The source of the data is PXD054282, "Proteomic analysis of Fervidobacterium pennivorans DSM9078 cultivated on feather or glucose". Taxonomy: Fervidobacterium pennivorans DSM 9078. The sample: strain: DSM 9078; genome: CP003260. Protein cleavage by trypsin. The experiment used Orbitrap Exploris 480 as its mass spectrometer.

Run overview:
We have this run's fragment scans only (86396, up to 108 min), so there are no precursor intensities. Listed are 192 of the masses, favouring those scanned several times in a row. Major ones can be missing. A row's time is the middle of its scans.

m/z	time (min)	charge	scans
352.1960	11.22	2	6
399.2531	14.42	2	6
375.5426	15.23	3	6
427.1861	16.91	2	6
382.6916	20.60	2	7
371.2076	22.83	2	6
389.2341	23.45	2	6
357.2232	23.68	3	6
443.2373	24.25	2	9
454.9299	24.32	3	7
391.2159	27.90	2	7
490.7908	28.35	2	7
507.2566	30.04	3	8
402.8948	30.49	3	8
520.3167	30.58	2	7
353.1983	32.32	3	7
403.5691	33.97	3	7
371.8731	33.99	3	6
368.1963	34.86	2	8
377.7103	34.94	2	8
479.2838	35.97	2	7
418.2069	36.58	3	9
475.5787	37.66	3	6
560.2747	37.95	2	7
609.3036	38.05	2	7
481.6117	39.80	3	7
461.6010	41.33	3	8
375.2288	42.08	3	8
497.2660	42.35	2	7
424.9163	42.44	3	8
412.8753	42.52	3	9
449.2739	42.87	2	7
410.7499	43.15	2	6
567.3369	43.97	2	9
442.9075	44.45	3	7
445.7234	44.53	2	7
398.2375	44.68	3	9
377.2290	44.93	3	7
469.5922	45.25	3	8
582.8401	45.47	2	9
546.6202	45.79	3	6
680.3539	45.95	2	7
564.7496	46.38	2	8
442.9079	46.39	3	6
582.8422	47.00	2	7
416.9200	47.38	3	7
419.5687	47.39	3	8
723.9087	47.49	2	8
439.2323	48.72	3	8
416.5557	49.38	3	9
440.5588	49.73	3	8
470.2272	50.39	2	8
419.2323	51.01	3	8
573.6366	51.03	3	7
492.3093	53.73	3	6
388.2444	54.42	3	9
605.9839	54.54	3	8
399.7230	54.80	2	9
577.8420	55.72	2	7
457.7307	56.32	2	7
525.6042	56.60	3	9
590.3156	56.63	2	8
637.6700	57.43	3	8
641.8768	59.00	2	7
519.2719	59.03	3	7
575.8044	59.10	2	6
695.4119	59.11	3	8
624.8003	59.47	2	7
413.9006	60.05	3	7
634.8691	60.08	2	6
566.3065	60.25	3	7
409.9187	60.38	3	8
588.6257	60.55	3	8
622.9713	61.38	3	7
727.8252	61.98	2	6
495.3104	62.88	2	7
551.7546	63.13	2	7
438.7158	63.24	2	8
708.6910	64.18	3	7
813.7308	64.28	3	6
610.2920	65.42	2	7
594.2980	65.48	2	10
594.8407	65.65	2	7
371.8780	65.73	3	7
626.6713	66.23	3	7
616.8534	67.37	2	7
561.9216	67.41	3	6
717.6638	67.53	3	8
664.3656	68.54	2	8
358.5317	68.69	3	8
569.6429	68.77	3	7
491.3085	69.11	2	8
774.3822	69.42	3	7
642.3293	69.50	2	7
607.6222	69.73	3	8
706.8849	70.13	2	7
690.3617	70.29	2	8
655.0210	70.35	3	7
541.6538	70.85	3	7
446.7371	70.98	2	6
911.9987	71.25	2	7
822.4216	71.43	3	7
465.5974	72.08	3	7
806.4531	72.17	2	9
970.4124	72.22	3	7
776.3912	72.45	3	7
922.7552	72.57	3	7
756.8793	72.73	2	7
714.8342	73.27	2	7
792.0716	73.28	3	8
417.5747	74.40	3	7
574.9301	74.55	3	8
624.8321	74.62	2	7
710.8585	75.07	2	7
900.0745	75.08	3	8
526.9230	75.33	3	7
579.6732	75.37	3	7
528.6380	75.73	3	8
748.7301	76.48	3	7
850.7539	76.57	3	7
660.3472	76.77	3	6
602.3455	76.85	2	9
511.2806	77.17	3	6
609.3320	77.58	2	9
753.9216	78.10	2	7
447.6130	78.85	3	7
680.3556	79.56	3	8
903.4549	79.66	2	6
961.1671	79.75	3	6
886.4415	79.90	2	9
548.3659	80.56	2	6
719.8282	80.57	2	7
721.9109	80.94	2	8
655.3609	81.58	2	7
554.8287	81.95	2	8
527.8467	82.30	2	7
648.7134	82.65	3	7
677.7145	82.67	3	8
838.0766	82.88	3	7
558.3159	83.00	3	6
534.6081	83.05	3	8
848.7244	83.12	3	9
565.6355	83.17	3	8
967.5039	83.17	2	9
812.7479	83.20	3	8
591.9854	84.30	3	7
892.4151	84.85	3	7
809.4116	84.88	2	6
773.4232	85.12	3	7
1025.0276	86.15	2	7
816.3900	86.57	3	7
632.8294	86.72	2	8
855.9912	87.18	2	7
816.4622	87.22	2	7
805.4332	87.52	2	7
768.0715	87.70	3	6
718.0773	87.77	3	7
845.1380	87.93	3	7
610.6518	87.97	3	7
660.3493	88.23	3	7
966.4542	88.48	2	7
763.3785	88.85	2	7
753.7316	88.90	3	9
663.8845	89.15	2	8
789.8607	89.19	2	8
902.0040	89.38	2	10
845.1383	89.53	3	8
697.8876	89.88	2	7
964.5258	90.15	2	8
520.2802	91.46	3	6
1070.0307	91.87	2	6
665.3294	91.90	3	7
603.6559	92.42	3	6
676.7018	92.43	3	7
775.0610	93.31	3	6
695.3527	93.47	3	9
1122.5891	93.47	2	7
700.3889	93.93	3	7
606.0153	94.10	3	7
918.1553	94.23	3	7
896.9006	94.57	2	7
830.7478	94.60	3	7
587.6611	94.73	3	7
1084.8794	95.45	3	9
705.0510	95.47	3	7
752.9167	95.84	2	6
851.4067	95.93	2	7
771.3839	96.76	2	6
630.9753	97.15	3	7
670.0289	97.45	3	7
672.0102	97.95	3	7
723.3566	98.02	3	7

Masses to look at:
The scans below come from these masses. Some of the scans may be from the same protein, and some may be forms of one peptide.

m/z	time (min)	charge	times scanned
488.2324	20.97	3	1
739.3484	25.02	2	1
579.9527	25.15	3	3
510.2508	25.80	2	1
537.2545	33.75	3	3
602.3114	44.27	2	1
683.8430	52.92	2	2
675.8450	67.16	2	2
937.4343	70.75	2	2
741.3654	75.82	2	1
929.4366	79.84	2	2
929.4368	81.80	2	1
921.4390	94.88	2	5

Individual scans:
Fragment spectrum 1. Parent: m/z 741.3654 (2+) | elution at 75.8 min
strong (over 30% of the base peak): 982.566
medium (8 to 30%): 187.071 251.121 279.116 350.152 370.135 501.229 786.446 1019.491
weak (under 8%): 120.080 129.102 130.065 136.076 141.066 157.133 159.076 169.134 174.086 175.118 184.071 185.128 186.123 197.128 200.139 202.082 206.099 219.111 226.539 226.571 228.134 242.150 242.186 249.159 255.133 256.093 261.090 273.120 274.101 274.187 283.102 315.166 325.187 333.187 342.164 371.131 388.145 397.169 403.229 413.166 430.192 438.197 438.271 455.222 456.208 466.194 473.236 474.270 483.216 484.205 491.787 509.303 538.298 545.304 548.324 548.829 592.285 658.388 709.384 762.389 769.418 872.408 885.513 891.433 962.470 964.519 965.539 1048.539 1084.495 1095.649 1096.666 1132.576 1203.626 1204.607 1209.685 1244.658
Fragment ions: 175.118: y1 +R; 333.187: y3 +GT; 592.285: y5 +QM; 762.389: y7 +GI; 891.433: y8 +E; 962.470: y9 +A; 1019.491: y10 +G; 1132.576: y11 +L; 279.116: b2 +MF; 350.152: b3 +A; 251.121: a2; 120.080: imm F
Sequence: MFALGAEGIQMGTR
Reliability: high, 99%
Runners-up: nothing close

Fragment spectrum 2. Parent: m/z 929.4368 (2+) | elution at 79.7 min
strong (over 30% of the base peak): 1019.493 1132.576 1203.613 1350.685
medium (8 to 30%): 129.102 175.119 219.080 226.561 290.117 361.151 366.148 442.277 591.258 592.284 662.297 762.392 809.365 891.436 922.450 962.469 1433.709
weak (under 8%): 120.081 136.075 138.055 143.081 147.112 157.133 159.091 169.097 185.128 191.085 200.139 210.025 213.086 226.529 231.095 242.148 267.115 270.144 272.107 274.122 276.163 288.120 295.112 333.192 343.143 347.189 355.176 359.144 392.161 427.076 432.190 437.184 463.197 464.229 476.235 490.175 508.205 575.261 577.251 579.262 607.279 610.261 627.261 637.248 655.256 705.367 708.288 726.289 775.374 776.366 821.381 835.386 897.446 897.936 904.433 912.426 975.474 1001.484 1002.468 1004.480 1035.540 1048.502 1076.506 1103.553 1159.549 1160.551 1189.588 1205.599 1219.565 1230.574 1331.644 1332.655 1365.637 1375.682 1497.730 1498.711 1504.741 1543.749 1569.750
Against scan 1, the neutral mass is about 376.14 Da heavier. Shared peaks include scan 1's y1, y3, y5, y7, y8, y9, y10 and y11. Moved by the same mass: scan 1's b2 to 655.256 (b6 here), b3 to 726.289 (b7 here).
Fragment ions: 175.119: y1 +R; 276.163: y2 +T; 333.192: y3 +G; 464.229: y4 +M; 592.284: y5 +Q; 705.367: y6 +I; 762.392: y7 +G; 891.436: y8 +E; 962.469: y9 +A; 1019.493: y10 +G; 1132.576: y11 +L; 1203.613: y12 +A; 1350.685: y13 +F; 1497.730: y14 +M(+15.99); 219.080: b2 +SM; 290.117: b3 +A; 361.151: b4 +A; 655.256: b6 +M(+15.99)F; 726.289: b7 +A; 575.261: y5-NH3; 1001.484: y10-H2O; 1002.468: y10-NH3; 1332.655: y13-H2O; 1433.709: y14-CH4SO; 776.366: y15-NH3²⁺; 272.107: b3-H2O; 343.143: b4-H2O; 490.175: b5-H2O; 591.258: b6-CH4SO; 637.248: b6-H2O; 662.297: b7-CH4SO; 708.288: b7-H2O; 775.374: b8-CH4SO; 191.085: a2; 627.261: a6; 143.081: internal-AA; 157.133: internal-AL-CO; 185.128: internal-AL; 242.148: internal-IQ; 267.115: internal-M(+15.99)F-CO; 274.122: internal-MAA; 295.112: internal-M(+15.99)F; 366.148: internal-AM(+15.99)F; 437.184: internal-AAM(+15.99)F; 120.081: imm F
Sequence: SMAAM(+15.99)FALGAEGIQMGTR
Reliability: high, 99%
Runners-up: nothing close

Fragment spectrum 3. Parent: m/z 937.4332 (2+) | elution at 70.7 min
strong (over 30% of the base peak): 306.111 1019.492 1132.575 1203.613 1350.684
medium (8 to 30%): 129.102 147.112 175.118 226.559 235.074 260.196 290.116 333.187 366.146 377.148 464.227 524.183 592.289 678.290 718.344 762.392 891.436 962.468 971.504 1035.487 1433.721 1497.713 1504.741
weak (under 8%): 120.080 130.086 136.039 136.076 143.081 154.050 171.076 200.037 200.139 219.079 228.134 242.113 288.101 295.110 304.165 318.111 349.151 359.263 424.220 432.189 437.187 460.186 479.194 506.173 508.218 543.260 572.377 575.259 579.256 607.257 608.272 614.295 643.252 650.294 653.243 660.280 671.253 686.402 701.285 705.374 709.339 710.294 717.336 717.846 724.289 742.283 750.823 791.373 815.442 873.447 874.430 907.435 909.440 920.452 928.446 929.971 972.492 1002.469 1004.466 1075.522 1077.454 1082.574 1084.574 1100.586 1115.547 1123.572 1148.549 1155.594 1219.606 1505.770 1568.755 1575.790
Relative to scan 2, this peptide measures about 15.99 Da heavier. Recurring here: that scan's y7, y8, y9, y10, y11, y12, y13 and y14. Moved by the same mass: scan 2's b2 to 235.074, b3 to 306.111, b4 to 377.148, b6 to 671.253, b7 to 742.283.
Fragment ions: 175.118: y1 +R; 333.187: y3 +GT; 464.227: y4 +M; 592.289: y5 +Q; 705.374: y6 +I; 762.392: y7 +G; 891.436: y8 +E; 962.468: y9 +A; 1019.492: y10 +G; 1132.575: y11 +L; 1203.613: y12 +A; 1350.684: y13 +F; 1497.713: y14 +M(+15.99); 1568.755: y15 +A; 235.074: b2 +SM(+15.99); 306.111: b3 +A; 377.148: b4 +A; 524.183: b5 +M(+15.99); 671.253: b6 +F; 742.283: b7 +A; 575.259: y5-NH3; 1002.469: y10-NH3; 1115.547: y11-NH3; 1433.721: y14-CH4SO; 1575.790: y16-CH4SO; 171.076: b2-CH4SO; 242.113: b3-CH4SO; 288.101: b3-H2O; 460.186: b5-CH4SO; 506.173: b5-H2O; 607.257: b6-CH4SO; 653.243: b6-H2O; 678.290: b7-CH4SO; 791.373: b8-CH4SO; 349.151: a4; 143.081: internal-AA; 219.079: internal-M(+15.99)A; 290.116: internal-M(+15.99)AA; 295.110: internal-M(+15.99)F; 366.146: internal-AM(+15.99)F; 437.187: internal-AAM(+15.99)F; 120.080: imm F
Sequence: SM(+15.99)AAM(+15.99)FALGAEGIQMGTR
Reliability: high, 99%
Runners-up: nothing close

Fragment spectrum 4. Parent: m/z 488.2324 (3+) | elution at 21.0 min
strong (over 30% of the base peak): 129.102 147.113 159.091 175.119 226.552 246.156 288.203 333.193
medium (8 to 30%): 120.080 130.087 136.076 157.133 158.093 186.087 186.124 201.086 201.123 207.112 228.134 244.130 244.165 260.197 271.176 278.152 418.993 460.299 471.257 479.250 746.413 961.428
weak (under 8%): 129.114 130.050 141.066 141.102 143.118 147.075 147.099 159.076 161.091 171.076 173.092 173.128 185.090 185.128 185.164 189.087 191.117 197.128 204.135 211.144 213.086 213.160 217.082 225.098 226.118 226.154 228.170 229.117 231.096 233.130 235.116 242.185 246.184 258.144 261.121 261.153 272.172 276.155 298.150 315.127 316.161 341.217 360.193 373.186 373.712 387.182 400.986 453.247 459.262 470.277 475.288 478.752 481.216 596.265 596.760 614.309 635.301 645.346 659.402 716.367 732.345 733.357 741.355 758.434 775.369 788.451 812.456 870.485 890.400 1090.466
Fragment ions: 147.113: y1 +K; 775.369: y6; 890.400: y7 +D; 961.428: y8 +A; 481.216: y8²⁺; 1090.466: y9 +E; 596.265: y10²⁺ +T; 185.128: b2 +IA; 129.102: y1-H2O; 130.087: y1-NH3; 157.133: a2; 244.165: a3; 120.080: imm F
Sequence: IASTEADTHENFK
Reliability: fairly high, 85%
Runners-up: nothing close

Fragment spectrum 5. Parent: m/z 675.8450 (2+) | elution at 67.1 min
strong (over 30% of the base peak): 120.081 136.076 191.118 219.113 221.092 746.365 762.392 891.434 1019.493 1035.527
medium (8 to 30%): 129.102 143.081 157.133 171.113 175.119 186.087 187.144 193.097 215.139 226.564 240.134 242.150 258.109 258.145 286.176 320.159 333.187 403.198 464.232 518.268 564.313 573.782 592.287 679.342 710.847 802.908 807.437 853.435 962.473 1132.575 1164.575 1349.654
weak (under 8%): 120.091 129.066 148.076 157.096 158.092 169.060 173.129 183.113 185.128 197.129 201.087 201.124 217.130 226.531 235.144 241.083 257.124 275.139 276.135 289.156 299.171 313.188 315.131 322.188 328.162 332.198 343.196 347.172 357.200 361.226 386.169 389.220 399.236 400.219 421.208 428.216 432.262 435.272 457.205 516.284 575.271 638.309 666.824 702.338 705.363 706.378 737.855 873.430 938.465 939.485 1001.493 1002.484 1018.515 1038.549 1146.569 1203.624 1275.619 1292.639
Relative to scan 1, this peptide measures about 131.04 Da lighter. Recurring here: scan 1's y1, y3, y5, y7, y8, y9, y10 and y11. Moved by the same mass: that scan's b3 to 219.113 (b2 here).
Fragment ions: 175.119: y1 +R; 333.187: y3 +GT; 464.232: y4 +M; 592.287: y5 +Q; 705.363: y6 +I; 762.392: y7 +G; 891.434: y8 +E; 962.473: y9 +A; 1019.493: y10 +G; 1132.575: y11 +L; 1203.624: y12 +A; 219.113: b2 +FA; 332.198: b3 +L; 389.220: b4 +G; 1018.515: b10; 158.092: y1-NH3; 873.430: y8-H2O; 191.118: a2; 361.226: a4; 129.066: internal-GA; 157.133: internal-AL-CO; 171.113: internal-LG; 185.128: internal-AL; 201.087: internal-AE; 242.150: internal-IQ; 258.109: internal-GAE; 299.171: internal-GIQ; 313.188: internal-ALGA; 315.131: internal-GAEG; 428.216: internal-EGIQ; 120.081: imm F
Sequence: FALGAEGIQMGTR
Reliability: high, 99%
Runners-up: nothing close

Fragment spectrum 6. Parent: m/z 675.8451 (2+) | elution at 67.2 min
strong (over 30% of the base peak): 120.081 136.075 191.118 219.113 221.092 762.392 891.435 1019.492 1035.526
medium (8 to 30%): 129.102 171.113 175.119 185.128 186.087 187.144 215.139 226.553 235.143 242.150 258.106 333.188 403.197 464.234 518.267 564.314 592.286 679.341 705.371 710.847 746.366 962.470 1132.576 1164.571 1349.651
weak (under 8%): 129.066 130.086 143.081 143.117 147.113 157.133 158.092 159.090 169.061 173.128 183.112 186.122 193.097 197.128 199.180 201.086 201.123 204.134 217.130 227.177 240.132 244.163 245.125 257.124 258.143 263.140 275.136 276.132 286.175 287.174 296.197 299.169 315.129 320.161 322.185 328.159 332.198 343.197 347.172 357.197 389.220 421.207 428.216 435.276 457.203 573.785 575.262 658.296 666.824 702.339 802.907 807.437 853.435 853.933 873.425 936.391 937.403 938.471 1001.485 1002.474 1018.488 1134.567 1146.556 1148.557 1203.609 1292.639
The same precursor as scan 5 and at about the same time. Shared peaks include that scan's y5, y6, y7, y8, y9, y10, y11 and y12.
Fragment ions: 175.119: y1 +R; 333.188: y3 +GT; 592.286: y5 +QM; 705.371: y6 +I; 762.392: y7 +G; 891.435: y8 +E; 962.470: y9 +A; 1019.492: y10 +G; 1132.576: y11 +L; 1203.609: y12 +A; 219.113: b2 +FA; 332.198: b3 +L; 389.220: b4 +G; 158.092: y1-NH3; 575.262: y5-NH3; 873.425: y8-H2O; 1002.474: y10-NH3; 191.118: a2; 129.066: internal-GA; 143.117: internal-LG-CO; 157.133: internal-AL-CO; 171.113: internal-LG; 185.128: internal-AL; 201.086: internal-AE; 242.150: internal-IQ; 258.106: internal-GAE; 299.169: internal-GIQ; 315.129: internal-GAEG; 428.216: internal-EGIQ; 120.081: imm F
Sequence: FALGAEGIQMGTR
Reliability: high, 99%
Runners-up: nothing close

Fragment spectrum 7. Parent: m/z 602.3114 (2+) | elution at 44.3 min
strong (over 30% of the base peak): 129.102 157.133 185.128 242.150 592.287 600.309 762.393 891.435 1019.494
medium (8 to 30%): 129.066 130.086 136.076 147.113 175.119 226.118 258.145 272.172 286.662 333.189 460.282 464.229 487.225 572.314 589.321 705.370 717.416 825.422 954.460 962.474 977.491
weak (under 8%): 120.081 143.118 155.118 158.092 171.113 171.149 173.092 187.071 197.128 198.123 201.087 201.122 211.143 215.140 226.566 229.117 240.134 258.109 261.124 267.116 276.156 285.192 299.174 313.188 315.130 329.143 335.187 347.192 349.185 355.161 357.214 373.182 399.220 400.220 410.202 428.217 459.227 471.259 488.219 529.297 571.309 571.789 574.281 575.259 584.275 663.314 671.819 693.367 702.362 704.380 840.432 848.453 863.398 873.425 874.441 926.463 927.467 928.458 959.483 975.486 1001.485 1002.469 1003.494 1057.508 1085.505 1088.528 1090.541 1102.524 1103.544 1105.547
Against scan 5, this peptide measures about 147.07 Da lighter. Recurring here: scan 5's y3, y4, y5, y6, y7, y8, y9 and y10. Moved by the same mass: scan 5's b3 to 185.128 (b2 here), b4 to 242.150 (b3 here).
Fragment ions: 175.119: y1 +R; 333.189: y3 +GT; 464.229: y4 +M; 592.287: y5 +Q; 705.370: y6 +I; 762.393: y7 +G; 891.435: y8 +E; 962.474: y9 +A; 1019.494: y10 +G; 185.128: b2 +AL; 242.150: b3 +G; 313.188: b4 +A; 928.458: b10; 158.092: y1-NH3; 574.281: y5-H2O; 575.259: y5-NH3; 373.182: y7-NH3²⁺; 873.425: y8-H2O; 1001.485: y10-H2O; 1002.469: y10-NH3; 157.133: a2; 285.192: a4; 129.066: internal-GA; 143.118: internal-LG-CO; 171.113: internal-LG; 173.092: internal-AE-CO; 187.071: internal-EG; 201.087: internal-AE; 258.109: internal-GAE; 299.174: internal-GIQ; 315.130: internal-GAEG; 428.217: internal-EGIQ
Sequence: ALGAEGIQMGTR
Reliability: high, 99%
Runners-up: nothing close

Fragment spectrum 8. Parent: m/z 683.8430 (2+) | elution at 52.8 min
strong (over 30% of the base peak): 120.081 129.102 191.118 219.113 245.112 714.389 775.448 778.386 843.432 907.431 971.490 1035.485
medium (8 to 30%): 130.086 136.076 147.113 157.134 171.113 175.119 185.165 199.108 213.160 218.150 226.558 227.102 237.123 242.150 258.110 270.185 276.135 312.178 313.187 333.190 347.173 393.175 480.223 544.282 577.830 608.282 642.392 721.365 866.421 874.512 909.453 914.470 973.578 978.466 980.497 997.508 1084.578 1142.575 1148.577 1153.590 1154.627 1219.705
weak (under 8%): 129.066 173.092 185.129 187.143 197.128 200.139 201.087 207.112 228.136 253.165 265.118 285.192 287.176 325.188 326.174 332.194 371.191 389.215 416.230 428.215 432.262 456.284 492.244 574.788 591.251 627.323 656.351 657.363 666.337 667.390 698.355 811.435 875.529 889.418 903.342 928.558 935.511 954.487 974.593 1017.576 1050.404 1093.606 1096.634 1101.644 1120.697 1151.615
Relative to scan 6, the neutral mass is about 16.00 Da heavier. Shared peaks include scan 6's b2, b3, b4, y1 and y3. Shifted by that mass: scan 6's y5 to 608.282, y6 to 721.365, y7 to 778.386, y8 to 907.431, y9 to 978.466.
Fragment ions: 175.119: y1 +R; 333.190: y3 +GT; 480.223: y4 +M(+15.99); 608.282: y5 +Q; 721.365: y6 +I; 778.386: y7 +G; 907.431: y8 +E; 978.466: y9 +A; 1035.485: y10 +G; 1148.577: y11 +L; 574.788: y11²⁺; 219.113: b2 +FA; 332.194: b3 +L; 389.215: b4 +G; 544.282: y5-CH4SO; 591.251: y5-NH3; 657.363: y6-CH4SO; 714.389: y7-CH4SO; 843.432: y8-CH4SO; 889.418: y8-H2O; 914.470: y9-CH4SO; 971.490: y10-CH4SO; 1084.578: y11-CH4SO; 191.118: a2; 242.150: internal-ALG; 258.110: internal-GAE; 313.187: internal-ALGA; 371.191: internal-LGAE; 428.215: internal-EGIQ; 120.081: imm F
Sequence: FALGAEGIQM(+15.99)GTR
Reliability: high, 99%
Runners-up: nothing close

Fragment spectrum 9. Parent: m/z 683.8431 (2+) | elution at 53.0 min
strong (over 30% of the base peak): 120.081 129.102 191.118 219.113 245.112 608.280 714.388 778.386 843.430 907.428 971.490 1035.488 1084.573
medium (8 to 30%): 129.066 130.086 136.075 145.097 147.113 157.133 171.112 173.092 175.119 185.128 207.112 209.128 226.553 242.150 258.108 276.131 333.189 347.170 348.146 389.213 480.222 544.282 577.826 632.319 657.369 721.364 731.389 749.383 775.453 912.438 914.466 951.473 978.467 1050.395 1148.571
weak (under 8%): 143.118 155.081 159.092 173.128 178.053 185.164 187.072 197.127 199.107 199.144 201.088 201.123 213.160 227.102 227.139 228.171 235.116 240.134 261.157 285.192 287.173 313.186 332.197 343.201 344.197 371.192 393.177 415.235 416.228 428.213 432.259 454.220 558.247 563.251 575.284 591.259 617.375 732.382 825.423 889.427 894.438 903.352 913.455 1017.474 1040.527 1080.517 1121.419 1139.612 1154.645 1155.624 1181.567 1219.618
The same precursor as scan 8 and at about the same time. Recurring here: scan 8's y4, y5, y6, y7, y8, y9, y10 and y11.
Fragment ions: 175.119: y1 +R; 333.189: y3 +GT; 480.222: y4 +M(+15.99); 608.280: y5 +Q; 721.364: y6 +I; 778.386: y7 +G; 907.428: y8 +E; 454.220: y8²⁺; 978.467: y9 +A; 1035.488: y10 +G; 1148.571: y11 +L; 1219.618: y12 +A; 219.113: b2 +FA; 332.197: b3 +L; 389.213: b4 +G; 416.228: y4-CH4SO; 544.282: y5-CH4SO; 591.259: y5-NH3; 657.369: y6-CH4SO; 714.388: y7-CH4SO; 843.430: y8-CH4SO; 889.427: y8-H2O; 914.466: y9-CH4SO; 971.490: y10-CH4SO; 1084.573: y11-CH4SO; 1017.474: b10-NH3; 191.118: a2; 242.150: internal-ALG; 258.108: internal-GAE; 313.186: internal-ALGA; 371.192: internal-LGAE; 428.213: internal-EGIQ; 120.081: imm F
Sequence: FALGAEGIQM(+15.99)GTR
Reliability: high, 99%
Runners-up: nothing close

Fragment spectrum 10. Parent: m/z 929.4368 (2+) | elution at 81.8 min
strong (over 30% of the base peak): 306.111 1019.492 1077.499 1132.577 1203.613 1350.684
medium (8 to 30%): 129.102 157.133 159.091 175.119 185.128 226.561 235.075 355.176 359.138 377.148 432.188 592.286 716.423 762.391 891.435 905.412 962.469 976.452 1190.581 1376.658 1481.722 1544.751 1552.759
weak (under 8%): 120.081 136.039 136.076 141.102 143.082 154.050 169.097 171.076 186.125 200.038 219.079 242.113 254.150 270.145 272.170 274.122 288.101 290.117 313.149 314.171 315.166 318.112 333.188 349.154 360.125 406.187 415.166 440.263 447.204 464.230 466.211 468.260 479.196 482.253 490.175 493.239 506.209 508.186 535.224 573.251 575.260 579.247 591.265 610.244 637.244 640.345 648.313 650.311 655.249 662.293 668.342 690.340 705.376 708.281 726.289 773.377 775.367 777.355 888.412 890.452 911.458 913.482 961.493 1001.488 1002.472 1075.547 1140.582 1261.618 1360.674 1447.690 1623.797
The same precursor as scan 2, but 2 min later. A modification may sit on another residue here, which would move the fragments between the two sites. Shared peaks include that scan's y6, y7, y8, y9, y10, y11, y12 and y13.
Fragment ions: 175.119: y1 +R; 333.188: y3 +GT; 464.230: y4 +M; 592.286: y5 +Q; 705.376: y6 +I; 762.391: y7 +G; 891.435: y8 +E; 962.469: y9 +A; 1019.492: y10 +G; 1132.577: y11 +L; 1203.613: y12 +A; 1350.684: y13 +F; 1481.722: y14 +M; 1552.759: y15 +A; 1623.797: y16 +A; 235.075: b2 +SM(+15.99); 306.111: b3 +A; 377.148: b4 +A; 508.186: b5 +M; 726.289: b7 +FA; 447.204: y4-NH3; 575.260: y5-NH3; 1001.488: y10-H2O; 1002.472: y10-NH3; 171.076: b2-CH4SO; 242.113: b3-CH4SO; 288.101: b3-H2O; 313.149: b4-CH4SO; 359.138: b4-H2O; 490.175: b5-H2O; 637.244: b6-H2O; 662.293: b7-CH4SO; 708.281: b7-H2O; 349.154: a4; 143.082: internal-AA; 157.133: internal-AL-CO; 185.128: internal-AL; 219.079: internal-M(+15.99)A; 274.122: internal-AAM; 290.117: internal-M(+15.99)AA; 120.081: imm F
Sequence: SM(+15.99)AAMFALGAEGIQMGTR
Reliability: high, 99%
Runners-up: nothing close

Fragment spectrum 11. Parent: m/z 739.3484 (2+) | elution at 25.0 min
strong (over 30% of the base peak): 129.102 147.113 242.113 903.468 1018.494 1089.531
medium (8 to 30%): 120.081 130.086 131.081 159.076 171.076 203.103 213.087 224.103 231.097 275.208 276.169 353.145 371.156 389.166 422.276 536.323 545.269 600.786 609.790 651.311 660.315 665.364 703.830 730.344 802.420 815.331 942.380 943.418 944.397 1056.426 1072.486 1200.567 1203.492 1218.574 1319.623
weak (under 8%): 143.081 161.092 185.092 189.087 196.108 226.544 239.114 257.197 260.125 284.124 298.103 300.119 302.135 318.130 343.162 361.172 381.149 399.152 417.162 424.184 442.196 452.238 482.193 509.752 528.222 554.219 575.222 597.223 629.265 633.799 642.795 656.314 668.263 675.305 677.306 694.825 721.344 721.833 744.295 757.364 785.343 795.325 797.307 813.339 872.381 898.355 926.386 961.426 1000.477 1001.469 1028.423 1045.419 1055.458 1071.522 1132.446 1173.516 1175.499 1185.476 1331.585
Fragment ions: 147.113: y1 +K; 275.208: y2 +K; 422.276: y3 +F; 536.323: y4 +N; 665.364: y5 +E; 802.420: y6 +H; 903.468: y7 +T; 452.238: y7²⁺; 1018.494: y8 +D; 509.752: y8²⁺; 1089.531: y9 +A; 545.269: y9²⁺; 1218.574: y10 +E; 609.790: y10²⁺; 1319.623: y11 +T; 660.315: y11²⁺; 703.830: y12²⁺ +S; 159.076: b2 +AS; 260.125: b3 +T; 389.166: b4 +E; 813.339: b8; 942.380: b9 +E; 1056.426: b10 +N; 1203.492: b11 +F; 1331.585: b12 +K; 129.102: y1-H2O; 130.086: y1-NH3; 257.197: y2-H2O; 1000.477: y8-H2O; 1001.469: y8-NH3; 1071.522: y9-H2O; 1200.567: y10-H2O; 600.786: y10-H2O²⁺; 651.311: y11-H2O²⁺; 694.825: y12-H2O²⁺; 242.113: b3-H2O; 371.156: b4-H2O; 442.196: b5-H2O; 795.325: b8-H2O; 1185.476: b11-H2O; 131.081: a2; 361.172: a4; 785.343: a8; 1028.423: a10; 1175.499: a11; 730.344: parent-H2O²⁺; 161.092: internal-ST-CO; 171.076: internal-ST-H2O; 189.087: internal-ST; 203.103: internal-TE-CO; 213.087: internal-TE-H2O; 231.097: internal-TE; 239.114: internal-TH; 276.169: internal-FK; 284.124: internal-TEA-H2O; 300.119: internal-STE-H2O; 302.135: internal-TEA; 318.130: internal-STE; 381.149: internal-HEN; 417.162: internal-TEAD; 528.222: internal-HENF; 120.081: imm F
Sequence: ASTEADTHENFKK
Reliability: high, 99%
Runners-up: nothing close

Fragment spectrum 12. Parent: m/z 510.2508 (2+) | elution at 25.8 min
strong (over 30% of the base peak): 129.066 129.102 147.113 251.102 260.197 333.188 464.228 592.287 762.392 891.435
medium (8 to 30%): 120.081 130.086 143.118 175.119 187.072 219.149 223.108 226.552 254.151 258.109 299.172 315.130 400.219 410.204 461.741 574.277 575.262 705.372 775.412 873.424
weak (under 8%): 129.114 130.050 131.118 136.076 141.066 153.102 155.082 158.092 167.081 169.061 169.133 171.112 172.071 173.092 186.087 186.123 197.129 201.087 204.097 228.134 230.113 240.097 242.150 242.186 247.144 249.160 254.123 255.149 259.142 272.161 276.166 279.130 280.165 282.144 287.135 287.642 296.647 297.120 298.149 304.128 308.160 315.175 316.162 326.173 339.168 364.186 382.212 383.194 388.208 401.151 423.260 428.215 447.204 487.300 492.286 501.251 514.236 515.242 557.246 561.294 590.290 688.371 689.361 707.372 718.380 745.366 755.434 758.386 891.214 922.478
Against scan 7, this peptide measures about 184.12 Da lighter. The peaks in common include scan 7's y1, y3, y4, y5, y6, y7 and y8. Moved by the same mass: scan 7's b4 to 129.066 (b2 here).
Fragment ions: 175.119: y1 +R; 276.166: y2 +T; 333.188: y3 +G; 464.228: y4 +M; 592.287: y5 +Q; 296.647: y5²⁺; 705.372: y6 +I; 762.392: y7 +G; 891.435: y8 +E; 129.066: b2 +GA; 258.109: b3 +E; 315.130: b4 +G; 428.215: b5 +I; 158.092: y1-NH3; 259.142: y2-NH3; 315.175: y3-H2O; 316.162: y3-NH3; 447.204: y4-NH3; 574.277: y5-H2O; 575.262: y5-NH3; 287.642: y5-H2O²⁺; 745.366: y7-NH3; 873.424: y8-H2O; 240.097: b3-H2O; 297.120: b4-H2O; 410.204: b5-H2O; 230.113: a3; 287.135: a4; 400.219: a5; 143.118: internal-GI-CO; 169.061: internal-EG-H2O; 171.112: internal-GI; 173.092: internal-AE-CO; 187.072: internal-EG; 201.087: internal-AE; 242.150: internal-IQ; 299.172: internal-GIQ; 129.114: imm R
Sequence: GAEGIQMGTR
Reliability: high, 99%
Runners-up: nothing close

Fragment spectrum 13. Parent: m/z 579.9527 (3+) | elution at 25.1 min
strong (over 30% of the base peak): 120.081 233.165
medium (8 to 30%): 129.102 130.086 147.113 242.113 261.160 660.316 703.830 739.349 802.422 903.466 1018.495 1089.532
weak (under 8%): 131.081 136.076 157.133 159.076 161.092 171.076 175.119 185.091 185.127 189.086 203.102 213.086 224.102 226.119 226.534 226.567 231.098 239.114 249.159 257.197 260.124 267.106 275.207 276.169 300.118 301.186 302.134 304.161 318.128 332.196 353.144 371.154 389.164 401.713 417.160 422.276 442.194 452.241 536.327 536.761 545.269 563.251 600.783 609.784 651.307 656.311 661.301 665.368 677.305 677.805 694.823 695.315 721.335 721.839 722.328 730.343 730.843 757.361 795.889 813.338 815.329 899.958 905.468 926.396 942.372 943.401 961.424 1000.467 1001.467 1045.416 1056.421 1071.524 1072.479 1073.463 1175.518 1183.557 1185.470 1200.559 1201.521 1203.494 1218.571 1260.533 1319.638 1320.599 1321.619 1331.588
Against scan 11, this peptide measures about 260.15 Da heavier. Recurring here: scan 11's y8, y9, y9²⁺, y10, y10²⁺, y11, y11²⁺ and y12²⁺.
Fragment ions: 147.113: y1 +K; 275.207: y2 +K; 422.276: y3 +F; 665.368: y5 +EN; 802.422: y6 +H; 401.713: y6²⁺; 903.466: y7 +T; 452.241: y7²⁺; 1018.495: y8 +D; 1089.532: y9 +A; 545.269: y9²⁺; 1218.571: y10 +E; 609.784: y10²⁺; 1319.638: y11 +T; 660.316: y11²⁺; 703.830: y12²⁺ +S; 739.349: y13²⁺ +A; 795.889: y14²⁺ +I; 261.160: b2 +FI; 332.196: b3 +A; 129.102: y1-H2O; 130.086: y1-NH3; 257.197: y2-H2O; 1001.467: y8-NH3; 1071.524: y9-H2O; 536.761: y9-NH3²⁺; 1200.559: y10-H2O; 600.783: y10-H2O²⁺; 651.307: y11-H2O²⁺; 694.823: y12-H2O²⁺; 695.315: y12-NH3²⁺; 730.343: y13-H2O²⁺; 730.843: y13-NH3²⁺; 233.165: a2; 131.081: internal-AS-CO; 157.133: internal-IA-CO; 159.076: internal-AS; 161.092: internal-ST-CO; 171.076: internal-ST-H2O; 185.127: internal-IA; 189.086: internal-ST; 203.102: internal-TE-CO; 213.086: internal-TE-H2O; 231.098: internal-TE; 239.114: internal-TH; 242.113: internal-AST-H2O; 260.124: internal-AST; 267.106: internal-HE; 276.169: internal-FK; 300.118: internal-STE-H2O; 302.134: internal-TEA; 318.128: internal-STE; 389.164: internal-ASTE; 417.160: internal-TEAD; 120.081: imm F
Sequence: FIASTEADTHENFKK
Reliability: high, 99%
Runners-up: nothing close

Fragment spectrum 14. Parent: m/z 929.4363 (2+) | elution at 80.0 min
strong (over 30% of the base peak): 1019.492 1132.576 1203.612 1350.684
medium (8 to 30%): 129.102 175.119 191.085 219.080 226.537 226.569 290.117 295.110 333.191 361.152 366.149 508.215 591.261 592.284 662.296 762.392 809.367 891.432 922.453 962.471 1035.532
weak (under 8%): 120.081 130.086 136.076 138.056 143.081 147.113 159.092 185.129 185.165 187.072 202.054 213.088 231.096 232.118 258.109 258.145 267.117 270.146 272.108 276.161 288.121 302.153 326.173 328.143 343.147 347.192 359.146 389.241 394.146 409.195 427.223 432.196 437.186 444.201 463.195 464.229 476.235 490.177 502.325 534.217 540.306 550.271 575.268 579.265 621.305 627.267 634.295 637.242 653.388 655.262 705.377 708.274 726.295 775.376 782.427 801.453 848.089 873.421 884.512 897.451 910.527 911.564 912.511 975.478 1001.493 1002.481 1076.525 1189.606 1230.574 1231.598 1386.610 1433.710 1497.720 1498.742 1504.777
Same precursor as scan 2 and at about the same time. The peaks in common include scan 2's y7, y8, y9, y10, y11, y12, y13 and y14.
Fragment ions: 175.119: y1 +R; 333.191: y3 +GT; 464.229: y4 +M; 592.284: y5 +Q; 705.377: y6 +I; 762.392: y7 +G; 891.432: y8 +E; 962.471: y9 +A; 1019.492: y10 +G; 1132.576: y11 +L; 1203.612: y12 +A; 1350.684: y13 +F; 1497.720: y14 +M(+15.99); 219.080: b2 +SM; 290.117: b3 +A; 361.152: b4 +A; 655.262: b6 +M(+15.99)F; 726.295: b7 +A; 873.421: y8-H2O; 272.108: b3-H2O; 343.147: b4-H2O; 490.177: b5-H2O; 591.261: b6-CH4SO; 637.242: b6-H2O; 662.296: b7-CH4SO; 775.376: b8-CH4SO; 191.085: a2; 143.081: internal-AA; 185.129: internal-AL; 187.072: internal-EG; 258.109: internal-GAE; 267.117: internal-M(+15.99)F-CO; 295.110: internal-M(+15.99)F; 366.149: internal-AM(+15.99)F; 437.186: internal-AAM(+15.99)F; 120.081: imm F
Sequence: SMAAM(+15.99)FALGAEGIQMGTR
Reliability: high, 99%
Runners-up: nothing close

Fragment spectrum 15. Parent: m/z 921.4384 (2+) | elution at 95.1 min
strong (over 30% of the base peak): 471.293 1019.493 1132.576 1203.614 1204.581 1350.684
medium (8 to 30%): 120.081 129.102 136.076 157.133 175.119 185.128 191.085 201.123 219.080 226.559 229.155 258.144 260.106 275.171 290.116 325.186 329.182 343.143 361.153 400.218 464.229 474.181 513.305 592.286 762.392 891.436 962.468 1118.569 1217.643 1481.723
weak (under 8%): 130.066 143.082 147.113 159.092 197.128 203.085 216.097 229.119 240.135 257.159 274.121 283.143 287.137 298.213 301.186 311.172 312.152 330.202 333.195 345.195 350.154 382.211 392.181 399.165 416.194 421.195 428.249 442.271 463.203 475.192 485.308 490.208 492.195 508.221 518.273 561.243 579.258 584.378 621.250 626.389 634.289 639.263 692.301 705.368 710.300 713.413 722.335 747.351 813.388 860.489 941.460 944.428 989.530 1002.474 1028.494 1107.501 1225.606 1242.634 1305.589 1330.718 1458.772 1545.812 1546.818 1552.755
Against scan 14, this peptide measures about 16.00 Da lighter. Recurring here: scan 14's y6, y7, y8, y9, y10, y11, y12 and y13. Shifted by that mass: that scan's b6 to 639.263, b7 to 710.300, y14 to 1481.723.
Fragment ions: 175.119: y1 +R; 464.229: y4 +MGT; 592.286: y5 +Q; 705.368: y6 +I; 762.392: y7 +G; 891.436: y8 +E; 962.468: y9 +A; 1019.493: y10 +G; 1132.576: y11 +L; 1203.614: y12 +A; 1350.684: y13 +F; 1481.723: y14 +M; 1552.755: y15 +A; 219.080: b2 +SM; 290.116: b3 +A; 361.153: b4 +A; 492.195: b5 +M; 639.263: b6 +F; 710.300: b7 +A; 1002.474: y10-NH3; 343.143: b4-H2O; 474.181: b5-H2O; 621.250: b6-H2O; 191.085: a2; 143.082: internal-AA; 157.133: internal-AL-CO; 185.128: internal-AL; 203.085: internal-MA; 260.106: internal-QM; 274.121: internal-MAA; 350.154: internal-AMF; 120.081: imm F
Sequence: SMAAMFALGAEGIQMGTR
Reliability: high, 99%
Runners-up: nothing close

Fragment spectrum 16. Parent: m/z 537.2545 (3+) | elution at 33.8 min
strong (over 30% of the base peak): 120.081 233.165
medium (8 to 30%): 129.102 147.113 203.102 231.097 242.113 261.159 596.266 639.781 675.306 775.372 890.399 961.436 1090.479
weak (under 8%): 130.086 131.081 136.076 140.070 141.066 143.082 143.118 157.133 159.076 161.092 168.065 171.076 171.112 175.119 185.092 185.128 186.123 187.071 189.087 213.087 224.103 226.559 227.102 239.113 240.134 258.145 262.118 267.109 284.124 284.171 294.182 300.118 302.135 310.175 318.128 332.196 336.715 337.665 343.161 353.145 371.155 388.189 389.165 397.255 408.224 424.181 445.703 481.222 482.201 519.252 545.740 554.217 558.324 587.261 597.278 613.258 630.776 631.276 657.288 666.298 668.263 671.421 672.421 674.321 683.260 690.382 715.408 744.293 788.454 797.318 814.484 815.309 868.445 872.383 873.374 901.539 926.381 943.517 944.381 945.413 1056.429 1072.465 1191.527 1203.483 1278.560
Compared with scan 13, this peptide measures about 128.09 Da lighter. Shared peaks include scan 13's b2, b3 and y1. Moved by the same mass, divided by the ion's charge: that scan's y3 to 294.182 (y2 here), y6 to 674.321 (y5 here), y6²⁺ to 337.665 (y5²⁺ here), y7 to 775.372 (y6 here), y7²⁺ to 388.189 (y6²⁺ here).
Fragment ions: 147.113: y1 +K; 294.182: y2 +F; 408.224: y3 +N; 674.321: y5 +HE; 337.665: y5²⁺; 775.372: y6 +T; 388.189: y6²⁺; 890.399: y7 +D; 445.703: y7²⁺; 961.436: y8 +A; 481.222: y8²⁺; 1090.479: y9 +E; 545.740: y9²⁺; 1191.527: y10 +T; 596.266: y10²⁺; 1278.560: y11 +S; 639.781: y11²⁺; 675.306: y12²⁺ +A; 261.159: b2 +FI; 332.196: b3 +A; 129.102: y1-H2O; 130.086: y1-NH3; 519.252: y4-H2O; 872.383: y7-H2O; 873.374: y7-NH3; 1072.465: y9-H2O; 587.261: y10-H2O²⁺; 630.776: y11-H2O²⁺; 631.276: y11-NH3²⁺; 666.298: y12-H2O²⁺; 233.165: a2; 131.081: internal-AS-CO; 141.066: internal-AS-H2O; 157.133: internal-IA-CO; 159.076: internal-AS; 161.092: internal-ST-CO; 171.076: internal-ST-H2O; 185.128: internal-IA; 187.071: internal-AD; 189.087: internal-ST; 203.102: internal-TE-CO; 213.087: internal-TE-H2O; 231.097: internal-TE; 239.113: internal-TH; 262.118: internal-NF; 267.109: internal-HE; 284.124: internal-TEA-H2O; 300.118: internal-STE-H2O; 302.135: internal-TEA; 318.128: internal-STE; 389.165: internal-ASTE; 482.201: internal-THEN; 120.081: imm F
Sequence: FIASTEADTHENFK
Reliability: high, 99%
Runners-up: nothing close

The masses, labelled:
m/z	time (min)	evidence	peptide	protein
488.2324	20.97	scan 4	IASTEADTHENFK	Enoyl-(Acyl-carrier-protein) reductase II (H9UBV8)
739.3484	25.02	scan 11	ASTEADTHENFKK	Enoyl-(Acyl-carrier-protein) reductase II (H9UBV8)
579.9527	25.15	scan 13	FIASTEADTHENFKK	Enoyl-(Acyl-carrier-protein) reductase II (H9UBV8)
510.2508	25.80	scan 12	GAEGIQMGTR	Enoyl-(Acyl-carrier-protein) reductase II (H9UBV8)
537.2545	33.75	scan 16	FIASTEADTHENFK	Enoyl-(Acyl-carrier-protein) reductase II (H9UBV8)
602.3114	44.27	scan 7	ALGAEGIQMGTR	Enoyl-(Acyl-carrier-protein) reductase II (H9UBV8)
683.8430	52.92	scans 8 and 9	FALGAEGIQM(+15.99)GTR	Enoyl-(Acyl-carrier-protein) reductase II (H9UBV8)
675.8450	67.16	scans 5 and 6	FALGAEGIQMGTR	Enoyl-(Acyl-carrier-protein) reductase II (H9UBV8)
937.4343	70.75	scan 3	SM(+15.99)AAM(+15.99)FALGAEGIQMGTR	Enoyl-(Acyl-carrier-protein) reductase II (H9UBV8)
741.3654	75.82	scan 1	MFALGAEGIQMGTR	Enoyl-(Acyl-carrier-protein) reductase II (H9UBV8)
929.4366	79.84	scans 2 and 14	SMAAM(+15.99)FALGAEGIQMGTR	Enoyl-(Acyl-carrier-protein) reductase II (H9UBV8)
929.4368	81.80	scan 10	SM(+15.99)AAMFALGAEGIQMGTR	Enoyl-(Acyl-carrier-protein) reductase II (H9UBV8)
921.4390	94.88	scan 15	SMAAMFALGAEGIQMGTR	Enoyl-(Acyl-carrier-protein) reductase II (H9UBV8)

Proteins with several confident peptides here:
- Scans 1, 2, 3, 4, 5, 6, 7, 8, 9, 10, 11, 12, 13, 14, 15 and 16: 9 peptides of Enoyl-(Acyl-carrier-protein) reductase II (Ferpe_0889, H9UBV8). These scans cover residues 180-212 of its 315 residues.